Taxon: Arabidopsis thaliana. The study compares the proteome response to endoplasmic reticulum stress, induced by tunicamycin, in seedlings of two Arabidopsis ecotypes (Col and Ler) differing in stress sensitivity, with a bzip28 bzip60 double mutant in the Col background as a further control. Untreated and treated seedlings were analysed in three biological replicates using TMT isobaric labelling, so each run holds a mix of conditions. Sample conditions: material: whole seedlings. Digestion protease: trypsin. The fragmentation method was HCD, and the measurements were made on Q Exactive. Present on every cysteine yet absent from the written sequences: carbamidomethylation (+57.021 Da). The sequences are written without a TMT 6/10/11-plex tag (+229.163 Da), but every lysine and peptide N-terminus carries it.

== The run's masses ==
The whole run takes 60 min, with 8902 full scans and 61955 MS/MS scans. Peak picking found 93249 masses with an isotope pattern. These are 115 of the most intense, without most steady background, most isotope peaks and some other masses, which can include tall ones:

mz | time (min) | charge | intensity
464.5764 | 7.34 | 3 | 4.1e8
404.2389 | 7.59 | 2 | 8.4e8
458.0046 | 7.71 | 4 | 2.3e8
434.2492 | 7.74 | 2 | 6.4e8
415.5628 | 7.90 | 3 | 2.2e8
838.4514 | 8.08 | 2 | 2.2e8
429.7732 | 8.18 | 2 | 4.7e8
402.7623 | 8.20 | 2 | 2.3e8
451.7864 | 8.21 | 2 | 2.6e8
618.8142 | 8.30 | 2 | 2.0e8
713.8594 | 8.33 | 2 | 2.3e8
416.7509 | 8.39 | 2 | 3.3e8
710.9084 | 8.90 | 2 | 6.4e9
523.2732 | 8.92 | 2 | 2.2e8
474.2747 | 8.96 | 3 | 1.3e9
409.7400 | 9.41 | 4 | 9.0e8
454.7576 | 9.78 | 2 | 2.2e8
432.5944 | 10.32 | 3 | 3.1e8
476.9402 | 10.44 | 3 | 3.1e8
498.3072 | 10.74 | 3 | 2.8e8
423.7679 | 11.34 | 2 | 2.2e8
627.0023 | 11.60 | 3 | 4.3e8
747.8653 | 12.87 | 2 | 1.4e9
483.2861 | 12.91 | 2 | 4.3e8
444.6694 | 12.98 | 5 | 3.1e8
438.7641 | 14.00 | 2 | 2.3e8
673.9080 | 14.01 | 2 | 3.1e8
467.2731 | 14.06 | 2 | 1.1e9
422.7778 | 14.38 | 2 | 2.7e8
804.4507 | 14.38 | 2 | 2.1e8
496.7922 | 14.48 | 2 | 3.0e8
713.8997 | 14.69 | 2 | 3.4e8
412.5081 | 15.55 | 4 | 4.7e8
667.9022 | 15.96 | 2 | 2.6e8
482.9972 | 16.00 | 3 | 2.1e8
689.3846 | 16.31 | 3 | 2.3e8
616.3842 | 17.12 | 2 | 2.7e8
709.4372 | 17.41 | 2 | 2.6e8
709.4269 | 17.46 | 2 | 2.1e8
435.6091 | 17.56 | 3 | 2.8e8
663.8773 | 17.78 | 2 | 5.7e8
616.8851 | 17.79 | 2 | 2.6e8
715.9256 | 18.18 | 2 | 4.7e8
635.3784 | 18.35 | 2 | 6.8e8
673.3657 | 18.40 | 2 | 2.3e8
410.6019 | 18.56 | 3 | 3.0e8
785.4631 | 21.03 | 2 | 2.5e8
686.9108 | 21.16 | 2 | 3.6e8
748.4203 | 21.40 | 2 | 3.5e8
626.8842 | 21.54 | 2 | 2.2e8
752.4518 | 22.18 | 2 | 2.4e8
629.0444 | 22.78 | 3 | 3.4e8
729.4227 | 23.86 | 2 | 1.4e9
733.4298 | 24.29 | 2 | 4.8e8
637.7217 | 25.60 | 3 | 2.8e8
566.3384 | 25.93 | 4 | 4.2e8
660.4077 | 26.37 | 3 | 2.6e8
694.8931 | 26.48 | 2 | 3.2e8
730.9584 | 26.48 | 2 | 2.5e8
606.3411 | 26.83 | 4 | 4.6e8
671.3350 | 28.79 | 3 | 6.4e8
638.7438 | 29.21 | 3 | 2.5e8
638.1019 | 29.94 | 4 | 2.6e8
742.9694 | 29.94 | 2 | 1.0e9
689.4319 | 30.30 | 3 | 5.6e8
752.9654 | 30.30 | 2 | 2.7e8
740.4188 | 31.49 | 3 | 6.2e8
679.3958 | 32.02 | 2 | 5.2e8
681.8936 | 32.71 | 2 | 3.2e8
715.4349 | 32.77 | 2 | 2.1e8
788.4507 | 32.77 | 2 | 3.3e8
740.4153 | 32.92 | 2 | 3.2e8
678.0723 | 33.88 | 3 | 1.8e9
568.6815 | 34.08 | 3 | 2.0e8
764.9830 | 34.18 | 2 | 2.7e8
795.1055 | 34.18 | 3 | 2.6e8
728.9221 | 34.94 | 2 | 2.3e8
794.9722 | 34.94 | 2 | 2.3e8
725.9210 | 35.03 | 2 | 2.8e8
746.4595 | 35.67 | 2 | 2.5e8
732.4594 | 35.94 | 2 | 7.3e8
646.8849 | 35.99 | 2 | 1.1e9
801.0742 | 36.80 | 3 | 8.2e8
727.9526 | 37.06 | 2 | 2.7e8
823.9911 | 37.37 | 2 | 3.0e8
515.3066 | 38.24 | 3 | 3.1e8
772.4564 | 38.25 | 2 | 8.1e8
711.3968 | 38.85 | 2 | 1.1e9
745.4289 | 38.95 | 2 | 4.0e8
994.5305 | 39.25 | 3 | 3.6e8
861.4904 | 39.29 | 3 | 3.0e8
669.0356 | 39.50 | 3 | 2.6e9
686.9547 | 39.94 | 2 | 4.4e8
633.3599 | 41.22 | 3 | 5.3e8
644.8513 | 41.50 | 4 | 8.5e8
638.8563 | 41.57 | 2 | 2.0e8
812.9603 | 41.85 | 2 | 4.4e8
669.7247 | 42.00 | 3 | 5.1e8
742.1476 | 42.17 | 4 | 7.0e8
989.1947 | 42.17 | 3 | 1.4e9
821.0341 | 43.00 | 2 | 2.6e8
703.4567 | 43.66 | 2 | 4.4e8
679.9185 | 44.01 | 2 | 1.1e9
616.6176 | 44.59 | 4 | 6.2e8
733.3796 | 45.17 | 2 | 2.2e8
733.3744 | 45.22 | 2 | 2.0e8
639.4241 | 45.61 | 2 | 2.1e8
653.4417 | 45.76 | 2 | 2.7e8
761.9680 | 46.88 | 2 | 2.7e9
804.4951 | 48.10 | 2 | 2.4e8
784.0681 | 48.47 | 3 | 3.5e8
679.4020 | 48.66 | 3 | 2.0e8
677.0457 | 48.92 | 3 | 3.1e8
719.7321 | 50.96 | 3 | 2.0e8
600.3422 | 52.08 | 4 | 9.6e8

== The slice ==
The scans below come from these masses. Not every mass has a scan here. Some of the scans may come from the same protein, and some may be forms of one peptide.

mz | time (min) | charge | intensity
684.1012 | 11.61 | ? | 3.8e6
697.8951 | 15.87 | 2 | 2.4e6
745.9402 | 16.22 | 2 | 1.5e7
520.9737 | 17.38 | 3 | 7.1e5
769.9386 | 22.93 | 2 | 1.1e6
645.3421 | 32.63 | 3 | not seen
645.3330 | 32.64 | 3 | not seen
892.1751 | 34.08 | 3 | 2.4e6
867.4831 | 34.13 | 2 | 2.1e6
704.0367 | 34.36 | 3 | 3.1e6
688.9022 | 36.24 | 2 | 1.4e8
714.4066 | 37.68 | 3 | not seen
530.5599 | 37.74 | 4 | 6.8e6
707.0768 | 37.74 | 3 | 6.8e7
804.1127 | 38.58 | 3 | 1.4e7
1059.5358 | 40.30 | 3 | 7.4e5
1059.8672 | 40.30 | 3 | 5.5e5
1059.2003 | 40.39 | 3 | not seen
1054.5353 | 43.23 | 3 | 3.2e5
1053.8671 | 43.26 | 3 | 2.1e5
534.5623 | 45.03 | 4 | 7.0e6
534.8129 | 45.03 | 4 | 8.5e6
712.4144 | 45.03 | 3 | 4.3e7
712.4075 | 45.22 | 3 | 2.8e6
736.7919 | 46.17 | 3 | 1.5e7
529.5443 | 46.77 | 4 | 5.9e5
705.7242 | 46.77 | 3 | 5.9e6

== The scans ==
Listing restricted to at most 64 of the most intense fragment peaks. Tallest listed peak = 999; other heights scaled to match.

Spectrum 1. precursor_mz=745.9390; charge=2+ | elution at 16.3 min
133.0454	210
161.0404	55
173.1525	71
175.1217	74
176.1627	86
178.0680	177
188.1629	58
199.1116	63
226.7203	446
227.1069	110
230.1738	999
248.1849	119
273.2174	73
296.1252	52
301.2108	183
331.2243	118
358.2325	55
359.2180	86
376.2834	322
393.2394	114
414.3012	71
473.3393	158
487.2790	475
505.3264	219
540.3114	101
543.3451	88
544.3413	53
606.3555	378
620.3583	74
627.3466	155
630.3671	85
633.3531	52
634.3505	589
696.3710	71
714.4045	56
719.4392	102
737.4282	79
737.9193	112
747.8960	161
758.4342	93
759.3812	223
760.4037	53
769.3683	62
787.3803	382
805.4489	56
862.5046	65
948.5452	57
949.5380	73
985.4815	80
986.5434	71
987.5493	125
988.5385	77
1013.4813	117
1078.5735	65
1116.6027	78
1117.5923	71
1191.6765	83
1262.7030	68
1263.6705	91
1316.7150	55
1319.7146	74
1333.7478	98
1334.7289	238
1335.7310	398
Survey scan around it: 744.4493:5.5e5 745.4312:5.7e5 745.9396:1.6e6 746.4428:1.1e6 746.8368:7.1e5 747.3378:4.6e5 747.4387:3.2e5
First choice: ALESQIDEK - confident
Ions assigned: 230.1738 = whole tag, 273.2174 = a1, 301.2108 = b1, 358.2325 = y4-H2O++, 376.2834 = y1, 414.3012 = b2, 505.3264 = y2, 543.3451 = b3, 544.3413 = b3 isotope, 620.3583 = y3, 630.3671 = b4, 737.4282 = precursor-NH3++, 737.9193 = precursor-NH3++ isotope, 758.4342 = b5, 948.5452 = y6, 986.5434 = b7

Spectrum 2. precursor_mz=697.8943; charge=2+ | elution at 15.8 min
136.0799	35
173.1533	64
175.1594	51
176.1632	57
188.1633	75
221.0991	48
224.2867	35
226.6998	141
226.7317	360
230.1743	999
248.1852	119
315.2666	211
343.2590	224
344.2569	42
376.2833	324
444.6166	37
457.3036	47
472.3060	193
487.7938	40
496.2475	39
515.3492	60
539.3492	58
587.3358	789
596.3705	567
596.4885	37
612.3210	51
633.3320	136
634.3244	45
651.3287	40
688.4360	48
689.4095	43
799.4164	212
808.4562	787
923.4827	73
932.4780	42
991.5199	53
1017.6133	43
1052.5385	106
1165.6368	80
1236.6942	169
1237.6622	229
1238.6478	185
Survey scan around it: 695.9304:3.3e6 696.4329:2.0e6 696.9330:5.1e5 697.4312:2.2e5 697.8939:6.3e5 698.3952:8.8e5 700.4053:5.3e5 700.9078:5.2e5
First choice: IEDPDGYK - confident
Ions assigned: 136.0799 = Imm-Y, 221.0991 = internal-GY, 230.1743 = whole tag, 315.2666 = a1, 343.2590 = b1, 344.2569 = b1 isotope, 376.2833 = y1, 472.3060 = b2, 539.3492 = y2, 587.3358 = b3, 596.3705 = y3, 799.4164 = b5, 808.4562 = y5, 923.4827 = y6, 1052.5385 = y7

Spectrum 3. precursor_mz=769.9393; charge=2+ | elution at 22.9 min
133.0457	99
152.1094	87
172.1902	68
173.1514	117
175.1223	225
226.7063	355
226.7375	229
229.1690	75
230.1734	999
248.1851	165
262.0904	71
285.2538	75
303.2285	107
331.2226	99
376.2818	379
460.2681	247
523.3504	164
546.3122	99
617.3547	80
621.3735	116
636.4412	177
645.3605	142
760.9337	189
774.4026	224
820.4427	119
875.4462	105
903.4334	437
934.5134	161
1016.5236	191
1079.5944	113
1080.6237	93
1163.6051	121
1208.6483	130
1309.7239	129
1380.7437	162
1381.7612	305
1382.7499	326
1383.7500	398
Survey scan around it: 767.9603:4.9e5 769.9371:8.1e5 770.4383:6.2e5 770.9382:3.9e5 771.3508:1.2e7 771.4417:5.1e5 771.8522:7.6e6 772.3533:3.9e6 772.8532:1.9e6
First choice: TENAEEIFK - confident
Ions assigned: 230.1734 = whole tag, 303.2285 = a1, 331.2226 = b1, 376.2818 = y1, 460.2681 = b2, 523.3504 = y2, 546.3122 = a3, 617.3547 = a4, 636.4412 = y3, 645.3605 = b4, 760.9337 = precursor-H2O++, 774.4026 = b5, 875.4462 = a6, 903.4334 = b6, 1016.5236 = b7, 1079.5944 = y7, 1163.6051 = b8, 1208.6483 = y8

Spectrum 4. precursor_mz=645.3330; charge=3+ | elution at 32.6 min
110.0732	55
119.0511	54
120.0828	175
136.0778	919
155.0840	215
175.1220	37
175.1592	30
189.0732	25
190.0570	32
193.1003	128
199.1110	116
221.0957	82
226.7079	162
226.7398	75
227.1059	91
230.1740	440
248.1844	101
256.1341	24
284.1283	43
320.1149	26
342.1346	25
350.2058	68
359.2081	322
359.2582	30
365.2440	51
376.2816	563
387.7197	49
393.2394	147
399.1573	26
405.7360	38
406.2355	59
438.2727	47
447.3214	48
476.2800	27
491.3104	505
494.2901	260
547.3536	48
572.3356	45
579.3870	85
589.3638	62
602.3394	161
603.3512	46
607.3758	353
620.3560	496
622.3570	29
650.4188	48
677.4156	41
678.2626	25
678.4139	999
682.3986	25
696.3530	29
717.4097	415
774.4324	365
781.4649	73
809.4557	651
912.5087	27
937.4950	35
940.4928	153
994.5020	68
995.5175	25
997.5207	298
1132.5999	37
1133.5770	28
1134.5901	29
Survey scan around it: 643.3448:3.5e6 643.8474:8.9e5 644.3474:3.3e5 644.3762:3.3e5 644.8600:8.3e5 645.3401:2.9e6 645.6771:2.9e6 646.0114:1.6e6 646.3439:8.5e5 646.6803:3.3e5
First choice: YTIAMMGYGPEDK - fairly confident
Ions assigned: 136.0778 = Imm-Y, 155.0840 = internal-GP, 189.0732 = internal-MG, 193.1003 = internal-GY-CO, 199.1110 = internal-PE-CO, 221.0957 = internal-GY, 227.1059 = internal-PE, 230.1740 = whole tag, 284.1283 = internal-GPE, 320.1149 = internal-MMG, 342.1346 = internal-PED, 350.2058 = y4-H2O++, 359.2081 = y4++, 359.2582 = y1-NH3, 365.2440 = a1, 376.2816 = y1, 387.7197 = y5++, 393.2394 = b1, 399.1573 = internal-GPED, 476.2800 = b2-H2O, 491.3104 = y2, 494.2901 = b2, 589.3638 = b3-H2O, 602.3394 = y3-H2O, 603.3512 = y3-H2O isotope, 607.3758 = b3, 620.3560 = y3, 650.4188 = a4, 678.4139 = b4, 717.4097 = y4, 774.4324 = y5, 781.4649 = a5, 809.4557 = b5, 912.5087 = a6, 937.4950 = y6, 940.4928 = b6, 997.5207 = b7

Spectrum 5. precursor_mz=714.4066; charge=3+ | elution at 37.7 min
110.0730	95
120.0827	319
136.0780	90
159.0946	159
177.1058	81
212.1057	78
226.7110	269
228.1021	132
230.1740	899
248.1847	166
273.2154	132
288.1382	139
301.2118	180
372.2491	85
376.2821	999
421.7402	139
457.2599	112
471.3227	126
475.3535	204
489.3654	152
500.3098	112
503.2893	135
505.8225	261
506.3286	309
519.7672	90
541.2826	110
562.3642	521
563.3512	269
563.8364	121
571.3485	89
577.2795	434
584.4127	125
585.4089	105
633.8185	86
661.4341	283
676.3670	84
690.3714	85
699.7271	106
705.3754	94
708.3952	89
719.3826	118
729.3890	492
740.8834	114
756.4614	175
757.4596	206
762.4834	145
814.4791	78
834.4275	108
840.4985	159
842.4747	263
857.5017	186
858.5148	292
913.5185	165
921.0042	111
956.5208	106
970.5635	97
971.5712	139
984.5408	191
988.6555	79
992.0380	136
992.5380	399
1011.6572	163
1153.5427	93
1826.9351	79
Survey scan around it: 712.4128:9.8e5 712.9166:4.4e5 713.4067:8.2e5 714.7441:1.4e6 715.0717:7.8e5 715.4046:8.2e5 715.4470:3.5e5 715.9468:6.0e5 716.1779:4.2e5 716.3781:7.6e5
First choice: AAQATTQDDLLTWVK, carrying a sodium ion in place of a proton (+21.982 Da) at an undetermined site - fairly confident
Ions assigned: 159.0946 = Imm-W, 230.1740 = whole tag, 273.2154 = a1, 301.2118 = b1, 372.2491 = b2, 376.2821 = y1, 475.3535 = y2, 500.3098 = b3, 571.3485 = b4, 661.4341 = y3, 676.3670 = y9-NH3++, 708.3952 = precursor-H2O+++, 762.4834 = y4, 921.0042 = y14++, 988.6555 = y6, 1153.5427 = b9

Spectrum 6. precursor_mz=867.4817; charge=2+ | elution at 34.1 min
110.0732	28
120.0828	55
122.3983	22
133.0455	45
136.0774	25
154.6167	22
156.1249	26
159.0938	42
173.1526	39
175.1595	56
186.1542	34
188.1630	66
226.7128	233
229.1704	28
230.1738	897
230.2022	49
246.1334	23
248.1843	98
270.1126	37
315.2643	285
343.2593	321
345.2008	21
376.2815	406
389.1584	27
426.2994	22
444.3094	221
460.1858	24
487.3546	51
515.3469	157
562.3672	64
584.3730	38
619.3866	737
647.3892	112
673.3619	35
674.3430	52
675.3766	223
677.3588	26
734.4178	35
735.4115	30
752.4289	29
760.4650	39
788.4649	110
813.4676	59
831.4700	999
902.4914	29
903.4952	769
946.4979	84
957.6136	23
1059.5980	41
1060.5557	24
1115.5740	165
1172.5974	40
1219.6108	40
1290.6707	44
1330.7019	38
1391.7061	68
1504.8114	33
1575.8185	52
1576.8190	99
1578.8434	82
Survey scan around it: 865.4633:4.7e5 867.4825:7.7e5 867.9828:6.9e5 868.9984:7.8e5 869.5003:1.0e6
First choice: ITACLDPDGWK - confident
Ions assigned: 133.0455 = Imm-C(cam), 159.0938 = Imm-W, 230.1738 = whole tag, 270.1126 = internal-PDG, 315.2643 = a1, 343.2593 = b1, 376.2815 = y1, 389.1584 = internal-CLD, 426.2994 = b2-H2O, 444.3094 = b2, 487.3546 = a3, 515.3469 = b3, 562.3672 = y2, 619.3866 = y3, 647.3892 = a4, 675.3766 = b4, 734.4178 = y4, 735.4115 = y4 isotope, 760.4650 = a5, 788.4649 = b5, 831.4700 = y5, 903.4952 = b6, 946.4979 = y6, 1115.5740 = b8, 1172.5974 = b9, 1219.6108 = y8, 1391.7061 = y10

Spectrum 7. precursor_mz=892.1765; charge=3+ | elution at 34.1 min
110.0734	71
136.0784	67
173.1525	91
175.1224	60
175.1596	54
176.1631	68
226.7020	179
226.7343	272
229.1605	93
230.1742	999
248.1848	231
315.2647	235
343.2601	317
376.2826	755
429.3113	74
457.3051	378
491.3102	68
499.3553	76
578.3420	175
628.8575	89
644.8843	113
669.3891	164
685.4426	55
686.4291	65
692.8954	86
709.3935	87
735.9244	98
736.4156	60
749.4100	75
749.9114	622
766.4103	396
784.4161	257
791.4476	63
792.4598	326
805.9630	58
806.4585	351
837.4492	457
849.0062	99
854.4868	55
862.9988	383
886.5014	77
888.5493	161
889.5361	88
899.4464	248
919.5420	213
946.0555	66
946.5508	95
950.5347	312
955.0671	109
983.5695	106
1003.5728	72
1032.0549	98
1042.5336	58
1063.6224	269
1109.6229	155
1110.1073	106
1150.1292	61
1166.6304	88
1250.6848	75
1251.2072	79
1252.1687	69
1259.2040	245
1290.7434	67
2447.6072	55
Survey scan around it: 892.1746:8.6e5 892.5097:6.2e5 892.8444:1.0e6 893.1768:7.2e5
First choice: LNPDDDKQNILLAGMSDK - confident
Ions assigned: 230.1742 = whole tag, 315.2647 = a1, 343.2601 = b1, 376.2826 = y1, 429.3113 = a2, 457.3051 = b2, 491.3102 = y2, 578.3420 = y3, 628.8575 = b7++, 669.3891 = b4, 692.8954 = b8++, 709.3935 = y4, 749.9114 = b9++, 766.4103 = y5, 784.4161 = b5, 806.4585 = b10++, 837.4492 = y6, 854.4868 = b11-NH3++, 862.9988 = b11++, 886.5014 = precursor-NH3+++, 888.5493 = y12++, 899.4464 = b6, 919.5420 = b12++, 946.0555 = y13++, 946.5508 = b13-NH3++, 950.5347 = y7, 955.0671 = b13++, 983.5695 = b14++, 1003.5728 = y14++, 1063.6224 = y8, 1109.6229 = y16++, 1110.1073 = y16++ isotope, 1150.1292 = b17++, 1166.6304 = y17++, 1290.7434 = y10

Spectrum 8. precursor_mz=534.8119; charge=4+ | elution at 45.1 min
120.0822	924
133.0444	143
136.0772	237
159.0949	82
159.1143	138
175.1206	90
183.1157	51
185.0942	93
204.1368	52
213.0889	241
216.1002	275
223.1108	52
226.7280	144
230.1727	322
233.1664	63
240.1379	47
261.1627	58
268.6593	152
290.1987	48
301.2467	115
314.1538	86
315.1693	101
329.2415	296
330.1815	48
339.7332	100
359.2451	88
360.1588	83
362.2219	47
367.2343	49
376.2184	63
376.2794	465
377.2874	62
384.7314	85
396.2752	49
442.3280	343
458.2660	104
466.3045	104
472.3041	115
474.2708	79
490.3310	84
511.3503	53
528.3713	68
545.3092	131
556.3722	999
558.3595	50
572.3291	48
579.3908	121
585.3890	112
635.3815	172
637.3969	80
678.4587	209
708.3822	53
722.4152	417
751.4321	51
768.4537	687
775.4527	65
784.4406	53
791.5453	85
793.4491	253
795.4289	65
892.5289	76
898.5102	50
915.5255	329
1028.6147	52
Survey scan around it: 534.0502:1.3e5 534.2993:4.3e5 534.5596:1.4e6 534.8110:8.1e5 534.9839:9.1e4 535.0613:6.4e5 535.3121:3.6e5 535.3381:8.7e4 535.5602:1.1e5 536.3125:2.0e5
First choice: VINPDFLSQVASVCK as its M+1 isotope - confident
Ions assigned: 120.0822 = Imm-F, 133.0444 = Imm-C(cam), 185.0942 = internal-PD-CO, 213.0889 = internal-PD, 216.1002 = internal-SQ, 230.1727 = whole tag, 233.1664 = internal-FL-CO, 261.1627 = internal-FL, 268.6593 = y2++, 301.2467 = a1, 315.1693 = internal-SQV, 329.2415 = b1, 360.1588 = internal-PDF, 376.2794 = y1, 377.2874 = y1 isotope, 442.3280 = b2, 528.3713 = a3, 545.3092 = y8-H2O++, 556.3722 = b3, 635.3815 = y3, 722.4152 = y4, 751.4321 = b5-NH3, 768.4537 = b5, 793.4491 = y5, 892.5289 = y6, 915.5255 = b6, 1028.6147 = b7

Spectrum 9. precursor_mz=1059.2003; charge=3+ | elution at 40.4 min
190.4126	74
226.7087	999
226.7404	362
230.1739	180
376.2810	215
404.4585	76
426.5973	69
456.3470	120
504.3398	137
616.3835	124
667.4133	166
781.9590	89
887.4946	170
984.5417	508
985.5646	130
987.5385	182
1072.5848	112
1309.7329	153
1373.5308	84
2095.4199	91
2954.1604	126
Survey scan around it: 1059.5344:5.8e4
First choice: IICPGCGIFM(ox)QDNDPDLPGYYQK - fairly confident
Ions assigned: 230.1739 = whole tag, 376.2810 = y1, 456.3470 = b2, 504.3398 = y2, 616.3835 = b3, 667.4133 = y3, 887.4946 = y5, 984.5417 = y6, 987.5385 = b7, 1309.7329 = y9

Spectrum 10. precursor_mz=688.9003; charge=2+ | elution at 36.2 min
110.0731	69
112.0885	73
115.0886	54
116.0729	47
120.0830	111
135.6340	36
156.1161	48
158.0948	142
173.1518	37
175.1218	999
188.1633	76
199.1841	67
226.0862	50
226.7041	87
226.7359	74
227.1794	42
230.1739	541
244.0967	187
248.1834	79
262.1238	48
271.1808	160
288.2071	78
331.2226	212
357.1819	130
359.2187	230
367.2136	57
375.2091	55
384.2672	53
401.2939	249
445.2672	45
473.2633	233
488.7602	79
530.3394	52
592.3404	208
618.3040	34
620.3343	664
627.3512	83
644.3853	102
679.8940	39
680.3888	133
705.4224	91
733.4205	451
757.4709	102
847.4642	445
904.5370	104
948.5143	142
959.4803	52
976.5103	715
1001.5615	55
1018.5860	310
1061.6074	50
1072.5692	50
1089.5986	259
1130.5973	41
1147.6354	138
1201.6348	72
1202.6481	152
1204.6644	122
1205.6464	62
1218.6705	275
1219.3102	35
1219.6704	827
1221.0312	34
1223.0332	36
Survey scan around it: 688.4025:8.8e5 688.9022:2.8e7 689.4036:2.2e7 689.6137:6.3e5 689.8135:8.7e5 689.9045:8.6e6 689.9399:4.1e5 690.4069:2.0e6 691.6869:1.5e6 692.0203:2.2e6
First choice: ENFINELIR - confident
Ions assigned: 112.0885 = Imm-R-NH3, 120.0830 = Imm-F, 158.0948 = y1-NH3, 175.1218 = y1, 199.1841 = internal-LI-CO, 226.0862 = internal-NE-H2O, 227.1794 = internal-LI, 230.1739 = whole tag, 244.0967 = internal-NE, 262.1238 = internal-NF, 271.1808 = y2-NH3, 288.2071 = y2, 331.2226 = a1, 357.1819 = internal-INE, 359.2187 = b1, 375.2091 = internal-NFI, 384.2672 = y3-NH3, 401.2939 = y3, 445.2672 = a2, 473.2633 = b2, 530.3394 = y4, 592.3404 = a3, 620.3343 = b3, 627.3512 = y5-NH3, 644.3853 = y5, 679.8940 = precursor-H2O++, 680.3888 = precursor-NH3++, 705.4224 = a4, 733.4205 = b4, 757.4709 = y6, 847.4642 = b5, 904.5370 = y7, 948.5143 = a6, 959.4803 = b6-NH3, 976.5103 = b6, 1001.5615 = y8-NH3, 1018.5860 = y8, 1061.6074 = a7, 1072.5692 = b7-NH3, 1089.5986 = b7

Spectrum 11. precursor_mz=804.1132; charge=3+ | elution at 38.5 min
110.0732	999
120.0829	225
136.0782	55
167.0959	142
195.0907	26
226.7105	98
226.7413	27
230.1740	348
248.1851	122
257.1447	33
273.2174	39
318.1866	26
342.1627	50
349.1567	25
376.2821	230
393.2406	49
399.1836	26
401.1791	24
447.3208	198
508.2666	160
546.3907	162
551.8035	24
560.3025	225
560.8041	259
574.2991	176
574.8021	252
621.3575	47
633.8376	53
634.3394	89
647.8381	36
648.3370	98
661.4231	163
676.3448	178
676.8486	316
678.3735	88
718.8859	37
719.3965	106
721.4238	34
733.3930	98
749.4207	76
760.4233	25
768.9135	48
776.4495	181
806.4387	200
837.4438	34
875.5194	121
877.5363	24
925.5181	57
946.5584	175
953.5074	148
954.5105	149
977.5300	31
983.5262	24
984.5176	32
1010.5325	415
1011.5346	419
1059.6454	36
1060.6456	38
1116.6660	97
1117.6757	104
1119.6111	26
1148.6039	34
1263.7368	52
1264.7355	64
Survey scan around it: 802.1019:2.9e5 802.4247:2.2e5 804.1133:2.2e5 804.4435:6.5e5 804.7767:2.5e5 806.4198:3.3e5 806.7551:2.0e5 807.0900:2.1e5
First choice: YDIGAGFGHFGIAVDDVAK - confident
Ions assigned: 110.0732 = Imm-H, 120.0829 = Imm-F, 136.0782 = Imm-Y, 167.0959 = internal-GH-CO, 195.0907 = internal-GH, 230.1740 = whole tag, 318.1866 = internal-FGI, 342.1627 = internal-FGH, 376.2821 = y1, 393.2406 = b1, 399.1836 = internal-GFGH, 401.1791 = internal-AVDD, 447.3208 = y2, 508.2666 = b2, 546.3907 = y3, 574.2991 = b9++, 621.3575 = b3, 647.8381 = b10++, 661.4231 = y4, 676.3448 = b11++, 678.3735 = b4, 721.4238 = a5, 749.4207 = b5, 776.4495 = y5, 806.4387 = b6, 875.5194 = y6, 925.5181 = a7, 946.5584 = y7, 953.5074 = b7, 954.5105 = b7 isotope, 1010.5325 = b8, 1011.5346 = b8 isotope, 1059.6454 = y8, 1060.6456 = y8 isotope, 1116.6660 = y9, 1117.6757 = y9 isotope, 1263.7368 = y10, 1264.7355 = y10 isotope

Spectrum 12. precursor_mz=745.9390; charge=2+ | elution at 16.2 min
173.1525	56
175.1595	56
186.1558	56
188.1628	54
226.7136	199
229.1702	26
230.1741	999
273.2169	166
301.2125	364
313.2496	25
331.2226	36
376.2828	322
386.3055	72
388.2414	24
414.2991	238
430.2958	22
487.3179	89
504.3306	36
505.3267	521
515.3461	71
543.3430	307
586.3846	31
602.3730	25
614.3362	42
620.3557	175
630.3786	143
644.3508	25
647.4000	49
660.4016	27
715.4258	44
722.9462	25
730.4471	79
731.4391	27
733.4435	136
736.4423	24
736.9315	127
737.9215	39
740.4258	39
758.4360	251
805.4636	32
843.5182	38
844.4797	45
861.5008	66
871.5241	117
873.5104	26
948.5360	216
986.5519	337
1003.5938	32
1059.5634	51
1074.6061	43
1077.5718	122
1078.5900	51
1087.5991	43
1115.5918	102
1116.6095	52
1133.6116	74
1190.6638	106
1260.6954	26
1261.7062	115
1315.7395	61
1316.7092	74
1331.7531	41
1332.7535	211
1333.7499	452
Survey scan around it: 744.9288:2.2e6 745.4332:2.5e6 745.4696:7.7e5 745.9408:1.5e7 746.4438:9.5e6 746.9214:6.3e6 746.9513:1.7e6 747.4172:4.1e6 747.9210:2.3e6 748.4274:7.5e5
The same precursor as scan 1 and at about the same time. Recurring here: scan 1's b3, b4, b5, b7, y1, y2, y3 and y6.
First choice: ALESQIDEK - confident
Ions assigned: 230.1741 = whole tag, 273.2169 = a1, 301.2125 = b1, 376.2828 = y1, 386.3055 = a2, 414.2991 = b2, 487.3179 = y2-H2O, 505.3267 = y2, 515.3461 = a3, 543.3430 = b3, 602.3730 = a4, 620.3557 = y3, 630.3786 = b4, 715.4258 = y4-H2O, 730.4471 = a5, 731.4391 = a5 isotope, 733.4435 = y4, 736.9315 = precursor-H2O++, 740.4258 = b5-H2O, 758.4360 = b5, 843.5182 = a6, 844.4797 = y5-NH3, 861.5008 = y5, 871.5241 = b6, 948.5360 = y6, 986.5519 = b7, 1059.5634 = y7-H2O, 1077.5718 = y7, 1078.5900 = y7 isotope, 1087.5991 = a8, 1115.5918 = b8, 1116.6095 = b8 isotope, 1190.6638 = y8

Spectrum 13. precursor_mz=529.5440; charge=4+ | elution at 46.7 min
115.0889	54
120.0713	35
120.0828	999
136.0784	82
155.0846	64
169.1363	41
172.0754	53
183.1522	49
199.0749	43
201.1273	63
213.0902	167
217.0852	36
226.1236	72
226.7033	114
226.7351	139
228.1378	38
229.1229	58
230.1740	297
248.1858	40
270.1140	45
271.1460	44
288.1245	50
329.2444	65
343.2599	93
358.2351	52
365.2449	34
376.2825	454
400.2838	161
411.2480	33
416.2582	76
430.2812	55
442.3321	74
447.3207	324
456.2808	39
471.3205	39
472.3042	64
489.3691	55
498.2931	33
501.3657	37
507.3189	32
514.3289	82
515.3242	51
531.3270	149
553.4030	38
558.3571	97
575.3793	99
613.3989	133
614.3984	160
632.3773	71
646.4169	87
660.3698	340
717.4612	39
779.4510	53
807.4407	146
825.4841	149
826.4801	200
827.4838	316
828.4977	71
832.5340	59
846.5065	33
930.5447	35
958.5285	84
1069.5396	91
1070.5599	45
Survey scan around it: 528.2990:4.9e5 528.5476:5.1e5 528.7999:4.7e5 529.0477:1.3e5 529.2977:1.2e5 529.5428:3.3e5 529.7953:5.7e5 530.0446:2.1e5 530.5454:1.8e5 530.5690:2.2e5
First choice: VAMEFFDLSEAAQAK - confident
Ions assigned: 120.0828 = Imm-F, 199.0749 = internal-SE-H2O, 201.1273 = internal-LS, 217.0852 = internal-SE, 229.1229 = internal-DL, 230.1740 = whole tag, 270.1140 = internal-SEA-H2O, 271.1460 = internal-AAQ, 288.1245 = internal-SEA, 329.2444 = b1, 376.2825 = y1, 400.2838 = b2, 447.3207 = y2, 531.3270 = b3, 558.3571 = y3-NH3, 575.3793 = y3, 632.3773 = a4, 646.4169 = y4, 660.3698 = b4, 717.4612 = y5, 779.4510 = a5, 807.4407 = b5, 828.4977 = y6-H2O, 846.5065 = y6, 1069.5396 = b7, 1070.5599 = b7 isotope

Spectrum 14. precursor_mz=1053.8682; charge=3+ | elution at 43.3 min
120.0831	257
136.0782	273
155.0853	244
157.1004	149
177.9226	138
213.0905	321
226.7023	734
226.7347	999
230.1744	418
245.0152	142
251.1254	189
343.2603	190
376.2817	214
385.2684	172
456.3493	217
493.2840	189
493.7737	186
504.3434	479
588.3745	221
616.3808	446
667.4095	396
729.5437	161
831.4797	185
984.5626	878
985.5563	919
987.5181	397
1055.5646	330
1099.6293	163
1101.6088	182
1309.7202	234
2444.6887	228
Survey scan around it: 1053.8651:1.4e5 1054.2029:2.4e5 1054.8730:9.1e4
Compared with scan 9, this peptide measures about 16.00 Da lighter. The peaks in common include scan 9's b2, b3, b7, y1, y2, y3, y6 and y9.
First choice: IICPGCGIFMQDNDPDLPGYYQK - fairly confident
Ions assigned: 120.0831 = Imm-F, 136.0782 = Imm-Y, 155.0853 = internal-PG, 213.0905 = internal-DP, 230.1744 = whole tag, 343.2603 = b1, 376.2817 = y1, 456.3493 = b2, 504.3434 = y2, 616.3808 = b3, 667.4095 = y3, 984.5626 = y6, 985.5563 = y6 isotope, 987.5181 = b7, 1309.7202 = y9

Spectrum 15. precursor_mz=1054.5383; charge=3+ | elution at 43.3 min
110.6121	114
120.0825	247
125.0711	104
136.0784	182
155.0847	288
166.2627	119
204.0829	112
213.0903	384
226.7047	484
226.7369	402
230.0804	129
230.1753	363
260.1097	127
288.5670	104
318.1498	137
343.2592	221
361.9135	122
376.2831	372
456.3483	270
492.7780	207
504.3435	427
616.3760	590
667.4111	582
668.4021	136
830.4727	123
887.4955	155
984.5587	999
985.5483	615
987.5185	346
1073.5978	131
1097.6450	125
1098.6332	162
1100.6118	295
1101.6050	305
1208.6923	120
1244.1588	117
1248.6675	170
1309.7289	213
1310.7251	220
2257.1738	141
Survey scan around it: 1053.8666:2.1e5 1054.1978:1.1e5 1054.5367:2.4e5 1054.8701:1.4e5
First choice: IICPGCGIFMQDNDPDLPGYYQK as its M+2 isotope - fairly confident
Ions assigned: 120.0825 = Imm-F, 136.0784 = Imm-Y, 155.0847 = internal-PG, 213.0903 = internal-DP, 230.0804 = internal-DN, 230.1753 = whole tag, 260.1097 = internal-MQ, 318.1498 = internal-PGY, 343.2592 = b1, 376.2831 = y1, 456.3483 = b2, 492.7780 = y6++, 504.3435 = y2, 616.3760 = b3, 667.4111 = y3, 830.4727 = y4, 887.4955 = y5, 984.5587 = y6, 985.5483 = y6 isotope, 987.5185 = b7, 1097.6450 = y7, 1098.6332 = y7 isotope, 1100.6118 = b8, 1101.6050 = b8 isotope, 1309.7289 = y9, 1310.7251 = y9 isotope

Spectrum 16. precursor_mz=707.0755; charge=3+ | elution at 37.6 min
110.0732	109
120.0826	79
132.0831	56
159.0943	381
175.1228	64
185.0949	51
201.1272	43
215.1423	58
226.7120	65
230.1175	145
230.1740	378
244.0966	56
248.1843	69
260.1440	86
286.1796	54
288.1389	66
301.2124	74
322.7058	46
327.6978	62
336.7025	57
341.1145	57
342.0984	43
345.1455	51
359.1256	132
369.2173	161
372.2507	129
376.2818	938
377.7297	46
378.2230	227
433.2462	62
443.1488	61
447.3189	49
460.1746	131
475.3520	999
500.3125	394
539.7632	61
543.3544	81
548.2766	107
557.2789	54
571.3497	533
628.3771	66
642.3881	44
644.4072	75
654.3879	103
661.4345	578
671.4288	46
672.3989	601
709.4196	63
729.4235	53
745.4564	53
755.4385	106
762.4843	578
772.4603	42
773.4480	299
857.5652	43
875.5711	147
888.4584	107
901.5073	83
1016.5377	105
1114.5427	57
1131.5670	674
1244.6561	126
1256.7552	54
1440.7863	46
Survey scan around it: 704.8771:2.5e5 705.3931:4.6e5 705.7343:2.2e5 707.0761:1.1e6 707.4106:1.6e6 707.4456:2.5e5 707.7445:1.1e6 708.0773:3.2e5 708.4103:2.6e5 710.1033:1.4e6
Relative to scan 5, this peptide measures about 21.99 Da lighter. Recurring here: that scan's b1, b2, b3, b4, y1, y2, y3 and y4. Moved by the same mass: that scan's b9 to 1131.5670.
First choice: AAQATTQDDLLTWVK - confident
Ions assigned: 159.0943 = Imm-W, 215.1423 = internal-LT, 230.1175 = internal-TQ, 230.1740 = whole tag, 244.0966 = internal-QD, 260.1440 = internal-TW-CO, 288.1389 = internal-TW, 301.2124 = b1, 322.7058 = y3-NH3++, 345.1455 = internal-TQD, 359.1256 = internal-QDD, 372.2507 = b2, 376.2818 = y1, 460.1746 = internal-TQDD, 475.3520 = y2, 500.3125 = b3, 543.3544 = a4, 571.3497 = b4, 644.4072 = y3-NH3, 654.3879 = b5-H2O, 661.4345 = y3, 672.3989 = b5, 745.4564 = y4-NH3, 755.4385 = b6-H2O, 762.4843 = y4, 773.4480 = b6, 857.5652 = y5-H2O, 875.5711 = y5, 901.5073 = b7, 1016.5377 = b8, 1114.5427 = b9-NH3, 1131.5670 = b9, 1244.6561 = b10, 1440.7863 = b12-H2O

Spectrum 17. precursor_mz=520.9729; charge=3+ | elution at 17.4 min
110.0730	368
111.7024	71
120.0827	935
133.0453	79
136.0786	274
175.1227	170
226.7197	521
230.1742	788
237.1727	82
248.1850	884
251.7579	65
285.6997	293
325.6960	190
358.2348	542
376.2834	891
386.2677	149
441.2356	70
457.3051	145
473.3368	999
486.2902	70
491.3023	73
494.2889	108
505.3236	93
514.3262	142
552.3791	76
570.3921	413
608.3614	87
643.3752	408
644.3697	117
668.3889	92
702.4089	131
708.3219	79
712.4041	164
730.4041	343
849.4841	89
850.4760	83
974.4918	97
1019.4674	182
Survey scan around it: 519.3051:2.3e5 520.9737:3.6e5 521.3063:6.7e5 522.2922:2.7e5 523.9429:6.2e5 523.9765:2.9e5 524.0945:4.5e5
First choice: QVGESFNPPK - confident
Ions assigned: 120.0827 = Imm-F, 230.1742 = whole tag, 237.1727 = y2++, 285.6997 = y3++, 358.2348 = b1, 376.2834 = y1, 457.3051 = b2, 473.3368 = y2, 514.3262 = b3, 552.3791 = y3-H2O, 570.3921 = y3, 643.3752 = b4, 644.3697 = b4 isotope, 702.4089 = a5, 712.4041 = b5-H2O, 730.4041 = b5, 974.4918 = b7-NH3

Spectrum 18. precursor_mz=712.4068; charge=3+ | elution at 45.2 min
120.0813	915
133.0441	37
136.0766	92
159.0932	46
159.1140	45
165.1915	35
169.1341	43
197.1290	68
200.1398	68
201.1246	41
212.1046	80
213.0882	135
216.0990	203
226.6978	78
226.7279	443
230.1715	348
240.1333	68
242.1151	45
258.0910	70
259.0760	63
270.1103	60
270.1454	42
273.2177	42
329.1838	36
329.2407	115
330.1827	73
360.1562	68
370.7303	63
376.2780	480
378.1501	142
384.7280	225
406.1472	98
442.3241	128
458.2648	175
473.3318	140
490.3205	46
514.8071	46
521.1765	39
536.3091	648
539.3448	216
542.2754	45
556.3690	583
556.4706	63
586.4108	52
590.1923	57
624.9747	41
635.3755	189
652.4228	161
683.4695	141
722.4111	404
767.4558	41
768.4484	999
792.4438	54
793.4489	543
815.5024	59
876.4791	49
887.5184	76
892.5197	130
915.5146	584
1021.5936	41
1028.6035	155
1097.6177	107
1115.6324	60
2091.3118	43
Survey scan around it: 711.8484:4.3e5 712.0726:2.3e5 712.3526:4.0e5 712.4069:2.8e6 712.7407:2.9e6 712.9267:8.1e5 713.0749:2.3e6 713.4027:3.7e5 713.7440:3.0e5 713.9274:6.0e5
First choice: VINPDFLSQVASVCK - confident
Ions assigned: 120.0813 = Imm-F, 133.0441 = Imm-C(cam), 201.1246 = internal-LS, 212.1046 = internal-NP, 213.0882 = internal-PD, 216.0990 = internal-SQ, 230.1715 = whole tag, 329.1838 = internal-LSQ, 329.2407 = b1, 360.1562 = internal-PDF, 376.2780 = y1, 442.3241 = b2, 536.3091 = y2, 539.3448 = b3-NH3, 556.3690 = b3, 635.3755 = y3, 722.4111 = y4, 768.4484 = b5, 793.4489 = y5, 887.5184 = a6, 892.5197 = y6, 915.5146 = b6, 1028.6035 = b7, 1097.6177 = b8-H2O, 1115.6324 = b8

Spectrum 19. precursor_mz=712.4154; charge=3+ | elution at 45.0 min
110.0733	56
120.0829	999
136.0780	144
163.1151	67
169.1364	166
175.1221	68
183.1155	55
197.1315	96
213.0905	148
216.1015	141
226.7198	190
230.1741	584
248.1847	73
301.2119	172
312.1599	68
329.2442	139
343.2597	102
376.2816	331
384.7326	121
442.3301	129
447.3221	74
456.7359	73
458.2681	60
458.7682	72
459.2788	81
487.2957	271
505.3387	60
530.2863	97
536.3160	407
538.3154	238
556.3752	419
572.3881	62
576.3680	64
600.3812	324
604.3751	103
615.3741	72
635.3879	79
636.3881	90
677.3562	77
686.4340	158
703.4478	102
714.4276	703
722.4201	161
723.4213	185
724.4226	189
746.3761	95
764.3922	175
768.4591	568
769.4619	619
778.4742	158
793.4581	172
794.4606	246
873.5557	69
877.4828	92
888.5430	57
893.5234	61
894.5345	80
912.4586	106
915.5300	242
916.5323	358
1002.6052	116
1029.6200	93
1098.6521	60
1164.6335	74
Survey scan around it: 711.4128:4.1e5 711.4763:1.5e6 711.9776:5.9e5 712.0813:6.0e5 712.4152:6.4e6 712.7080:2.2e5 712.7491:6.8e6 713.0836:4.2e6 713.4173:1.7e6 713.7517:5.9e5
Same precursor as scan 18 and at about the same time. The peaks in common include scan 18's b3, b5, b6, y1, y2, y3, y4 and y5.
First choice: VINPDFLSQVASVCK - confident
Ions assigned: 120.0829 = Imm-F, 230.1741 = whole tag, 329.2442 = b1, 376.2816 = y1, 442.3301 = b2, 536.3160 = y2, 556.3752 = b3, 635.3879 = y3, 722.4201 = y4, 768.4591 = b5, 793.4581 = y5, 915.5300 = b6

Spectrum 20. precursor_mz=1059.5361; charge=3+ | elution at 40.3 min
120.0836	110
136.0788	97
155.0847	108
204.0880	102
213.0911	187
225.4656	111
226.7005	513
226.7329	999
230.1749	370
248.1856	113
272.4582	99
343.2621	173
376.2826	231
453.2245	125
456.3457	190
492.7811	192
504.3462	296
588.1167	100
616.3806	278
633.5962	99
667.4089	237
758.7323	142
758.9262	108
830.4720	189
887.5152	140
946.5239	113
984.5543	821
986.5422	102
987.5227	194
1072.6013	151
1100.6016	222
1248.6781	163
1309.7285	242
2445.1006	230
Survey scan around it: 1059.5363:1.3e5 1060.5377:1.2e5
First choice: IICPGCGIFM(ox)QDNDPDLPGYYQK as its M+1 isotope - fairly confident
Ions assigned: 120.0836 = Imm-F, 136.0788 = Imm-Y, 155.0847 = internal-PG, 213.0911 = internal-DP, 230.1749 = whole tag, 343.2621 = b1, 376.2826 = y1, 456.3457 = b2, 492.7811 = y6++, 504.3462 = y2, 616.3806 = b3, 667.4089 = y3, 830.4720 = y4, 887.5152 = y5, 984.5543 = y6, 987.5227 = b7, 1072.6013 = a8, 1100.6016 = b8, 1309.7285 = y9

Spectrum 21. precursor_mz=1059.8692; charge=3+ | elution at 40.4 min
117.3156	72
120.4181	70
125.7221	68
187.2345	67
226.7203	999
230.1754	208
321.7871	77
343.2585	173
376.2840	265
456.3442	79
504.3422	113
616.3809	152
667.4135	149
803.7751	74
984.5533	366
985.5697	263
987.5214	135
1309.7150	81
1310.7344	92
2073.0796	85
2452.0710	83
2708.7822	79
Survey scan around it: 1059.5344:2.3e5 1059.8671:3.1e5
First choice: IICPGCGIFM(ox)QDNDPDLPGYYQK as its M+2 isotope - fairly confident
Ions assigned: 230.1754 = whole tag, 343.2585 = b1, 376.2840 = y1, 456.3442 = b2, 504.3422 = y2, 616.3809 = b3, 667.4135 = y3, 984.5533 = y6, 985.5697 = y6 isotope, 987.5214 = b7, 1309.7150 = y9, 1310.7344 = y9 isotope

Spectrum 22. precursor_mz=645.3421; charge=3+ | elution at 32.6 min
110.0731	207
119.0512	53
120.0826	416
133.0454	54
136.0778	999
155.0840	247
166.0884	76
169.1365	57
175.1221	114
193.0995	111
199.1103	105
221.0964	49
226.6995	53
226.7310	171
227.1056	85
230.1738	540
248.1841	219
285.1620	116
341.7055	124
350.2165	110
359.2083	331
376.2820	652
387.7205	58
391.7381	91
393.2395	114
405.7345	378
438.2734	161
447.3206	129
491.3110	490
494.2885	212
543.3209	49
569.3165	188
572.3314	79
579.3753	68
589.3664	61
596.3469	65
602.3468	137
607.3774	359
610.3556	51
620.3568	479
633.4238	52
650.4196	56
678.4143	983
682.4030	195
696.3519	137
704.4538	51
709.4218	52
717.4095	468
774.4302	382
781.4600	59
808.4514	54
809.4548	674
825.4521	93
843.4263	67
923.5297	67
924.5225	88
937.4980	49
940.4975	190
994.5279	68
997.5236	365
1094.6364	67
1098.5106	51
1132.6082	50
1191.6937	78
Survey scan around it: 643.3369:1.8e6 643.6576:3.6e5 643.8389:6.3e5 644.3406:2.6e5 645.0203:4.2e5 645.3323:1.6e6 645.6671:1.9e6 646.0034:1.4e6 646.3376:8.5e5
The same precursor as scan 4 and at about the same time. Shared peaks include scan 4's y1, y2, y3, y4, y4++, y5, y5++ and y6.
First choice: YTIAMMGYGPEDK - confident
Ions assigned: 136.0778 = Imm-Y, 155.0840 = internal-GP, 193.0995 = internal-GY-CO, 199.1103 = internal-PE-CO, 221.0964 = internal-GY, 227.1056 = internal-PE, 230.1738 = whole tag, 359.2083 = y4++, 376.2820 = y1, 387.7205 = y5++, 393.2395 = b1, 491.3110 = y2, 494.2885 = b2, 579.3753 = a3, 589.3664 = b3-H2O, 602.3468 = y3-H2O, 607.3774 = b3, 620.3568 = y3, 650.4196 = a4, 678.4143 = b4, 717.4095 = y4, 774.4302 = y5, 781.4600 = a5, 809.4548 = b5, 937.4980 = y6, 940.4975 = b6, 994.5279 = y7, 997.5236 = b7

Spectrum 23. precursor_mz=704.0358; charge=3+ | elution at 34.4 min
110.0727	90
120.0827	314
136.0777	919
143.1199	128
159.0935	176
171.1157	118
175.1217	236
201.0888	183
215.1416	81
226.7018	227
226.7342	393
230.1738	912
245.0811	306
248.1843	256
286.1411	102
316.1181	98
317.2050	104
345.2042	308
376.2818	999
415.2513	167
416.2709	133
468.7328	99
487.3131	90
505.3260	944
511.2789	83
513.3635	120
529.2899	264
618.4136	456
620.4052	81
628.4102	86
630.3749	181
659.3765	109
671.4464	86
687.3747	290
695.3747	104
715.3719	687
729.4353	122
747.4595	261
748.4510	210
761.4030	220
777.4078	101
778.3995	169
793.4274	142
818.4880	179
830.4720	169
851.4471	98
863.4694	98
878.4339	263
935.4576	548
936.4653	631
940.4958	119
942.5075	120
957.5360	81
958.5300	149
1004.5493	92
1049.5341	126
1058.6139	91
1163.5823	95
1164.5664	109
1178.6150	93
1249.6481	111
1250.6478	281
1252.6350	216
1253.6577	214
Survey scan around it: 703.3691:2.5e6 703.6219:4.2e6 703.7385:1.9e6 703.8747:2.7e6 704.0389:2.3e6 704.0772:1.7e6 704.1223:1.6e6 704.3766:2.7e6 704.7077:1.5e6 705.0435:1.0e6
First choice: DPSWYGIDEAELEK - confident
Ions assigned: 136.0777 = Imm-Y, 143.1199 = internal-GI-CO, 159.0935 = Imm-W, 171.1157 = internal-GI, 201.0888 = internal-EA, 230.1738 = whole tag, 245.0811 = internal-DE, 286.1411 = internal-GID, 316.1181 = internal-DEA, 317.2050 = a1, 345.2042 = b1, 376.2818 = y1, 487.3131 = y2-H2O, 505.3260 = y2, 511.2789 = b3-H2O, 529.2899 = b3, 618.4136 = y3, 687.3747 = a4, 715.3719 = b4, 729.4353 = y4-H2O, 747.4595 = y4, 748.4510 = y4 isotope, 818.4880 = y5, 878.4339 = b5, 935.4576 = b6, 936.4653 = b6 isotope, 1163.5823 = b8, 1164.5664 = b8 isotope

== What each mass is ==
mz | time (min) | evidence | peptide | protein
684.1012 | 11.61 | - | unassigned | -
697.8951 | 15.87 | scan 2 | IEDPDGYK | At1g67280
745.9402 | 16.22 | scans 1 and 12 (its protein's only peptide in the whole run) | ALESQIDEK | hypothetical protein (A0A7G2F590) (rests on one peptide)
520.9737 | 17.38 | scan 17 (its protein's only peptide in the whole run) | QVGESFNPPK | ARID6 (rests on one peptide)
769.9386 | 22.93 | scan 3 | TENAEEIFK | BPG2
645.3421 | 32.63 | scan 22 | YTIAMMGYGPEDK | At1g67280
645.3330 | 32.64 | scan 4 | YTIAMMGYGPEDK | At1g67280
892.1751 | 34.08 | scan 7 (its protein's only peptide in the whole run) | LNPDDDKQNILLAGMSDK | Pre-mRNA-processing factor 17 (Q9XIJ3) (rests on one peptide)
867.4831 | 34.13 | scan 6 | ITACLDPDGWK | At1g67280
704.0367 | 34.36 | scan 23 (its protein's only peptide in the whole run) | DPSWYGIDEAELEK | SYP61 (rests on one peptide)
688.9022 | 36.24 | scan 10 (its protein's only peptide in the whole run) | ENFINELIR | RPL7B (rests on one peptide)
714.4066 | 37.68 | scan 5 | AAQATTQDDLLTWVK plus a sodium ion in place of a proton (+21.982 Da), site not determined | At1g67280
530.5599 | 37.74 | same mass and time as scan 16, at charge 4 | AAQATTQDDLLTWVK | At1g67280
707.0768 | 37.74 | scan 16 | AAQATTQDDLLTWVK | At1g67280
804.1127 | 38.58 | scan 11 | YDIGAGFGHFGIAVDDVAK | At1g67280
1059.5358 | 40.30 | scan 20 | IICPGCGIFM(ox)QDNDPDLPGYYQK as its M+1 isotope | BPG2
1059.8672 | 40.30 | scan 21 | IICPGCGIFM(ox)QDNDPDLPGYYQK as its M+2 isotope | BPG2
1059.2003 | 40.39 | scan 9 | IICPGCGIFM(ox)QDNDPDLPGYYQK | BPG2
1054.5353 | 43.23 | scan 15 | IICPGCGIFMQDNDPDLPGYYQK as its M+2 isotope | BPG2
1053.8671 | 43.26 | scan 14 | IICPGCGIFMQDNDPDLPGYYQK | BPG2
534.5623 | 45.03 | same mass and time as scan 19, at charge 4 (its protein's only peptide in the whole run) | VINPDFLSQVASVCK | HAC1 (rests on one peptide)
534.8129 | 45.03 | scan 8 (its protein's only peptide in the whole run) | VINPDFLSQVASVCK as its M+1 isotope | HAC1 (rests on one peptide)
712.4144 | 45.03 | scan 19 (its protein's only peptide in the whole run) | VINPDFLSQVASVCK | HAC1 (rests on one peptide)
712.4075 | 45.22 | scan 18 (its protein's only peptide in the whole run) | VINPDFLSQVASVCK | HAC1 (rests on one peptide)
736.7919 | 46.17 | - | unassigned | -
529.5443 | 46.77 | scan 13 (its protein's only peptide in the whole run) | VAMEFFDLSEAAQAK | BUB3.1 (rests on one peptide)
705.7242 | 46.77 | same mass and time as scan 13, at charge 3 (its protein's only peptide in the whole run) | VAMEFFDLSEAAQAK | BUB3.1 (rests on one peptide)

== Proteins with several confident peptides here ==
- Scans 2, 4, 5, 6, 11, 16 and 22: 5 peptides of Probable lactoylglutathione lyase, chloroplastic (At1g67280, Q8W593). These scans cover residues 69-83, 152-170, 199-206, 255-267 and 326-336 of its 350 residues.
- Scans 3, 9, 14, 15, 20 and 21: 2 peptides of GTP-binding protein BRASSINAZOLE INSENSITIVE PALE GREEN 2, chloroplastic (BPG2, Q8W4I6). These scans cover residues 96-118 and 526-534 of its 660 residues.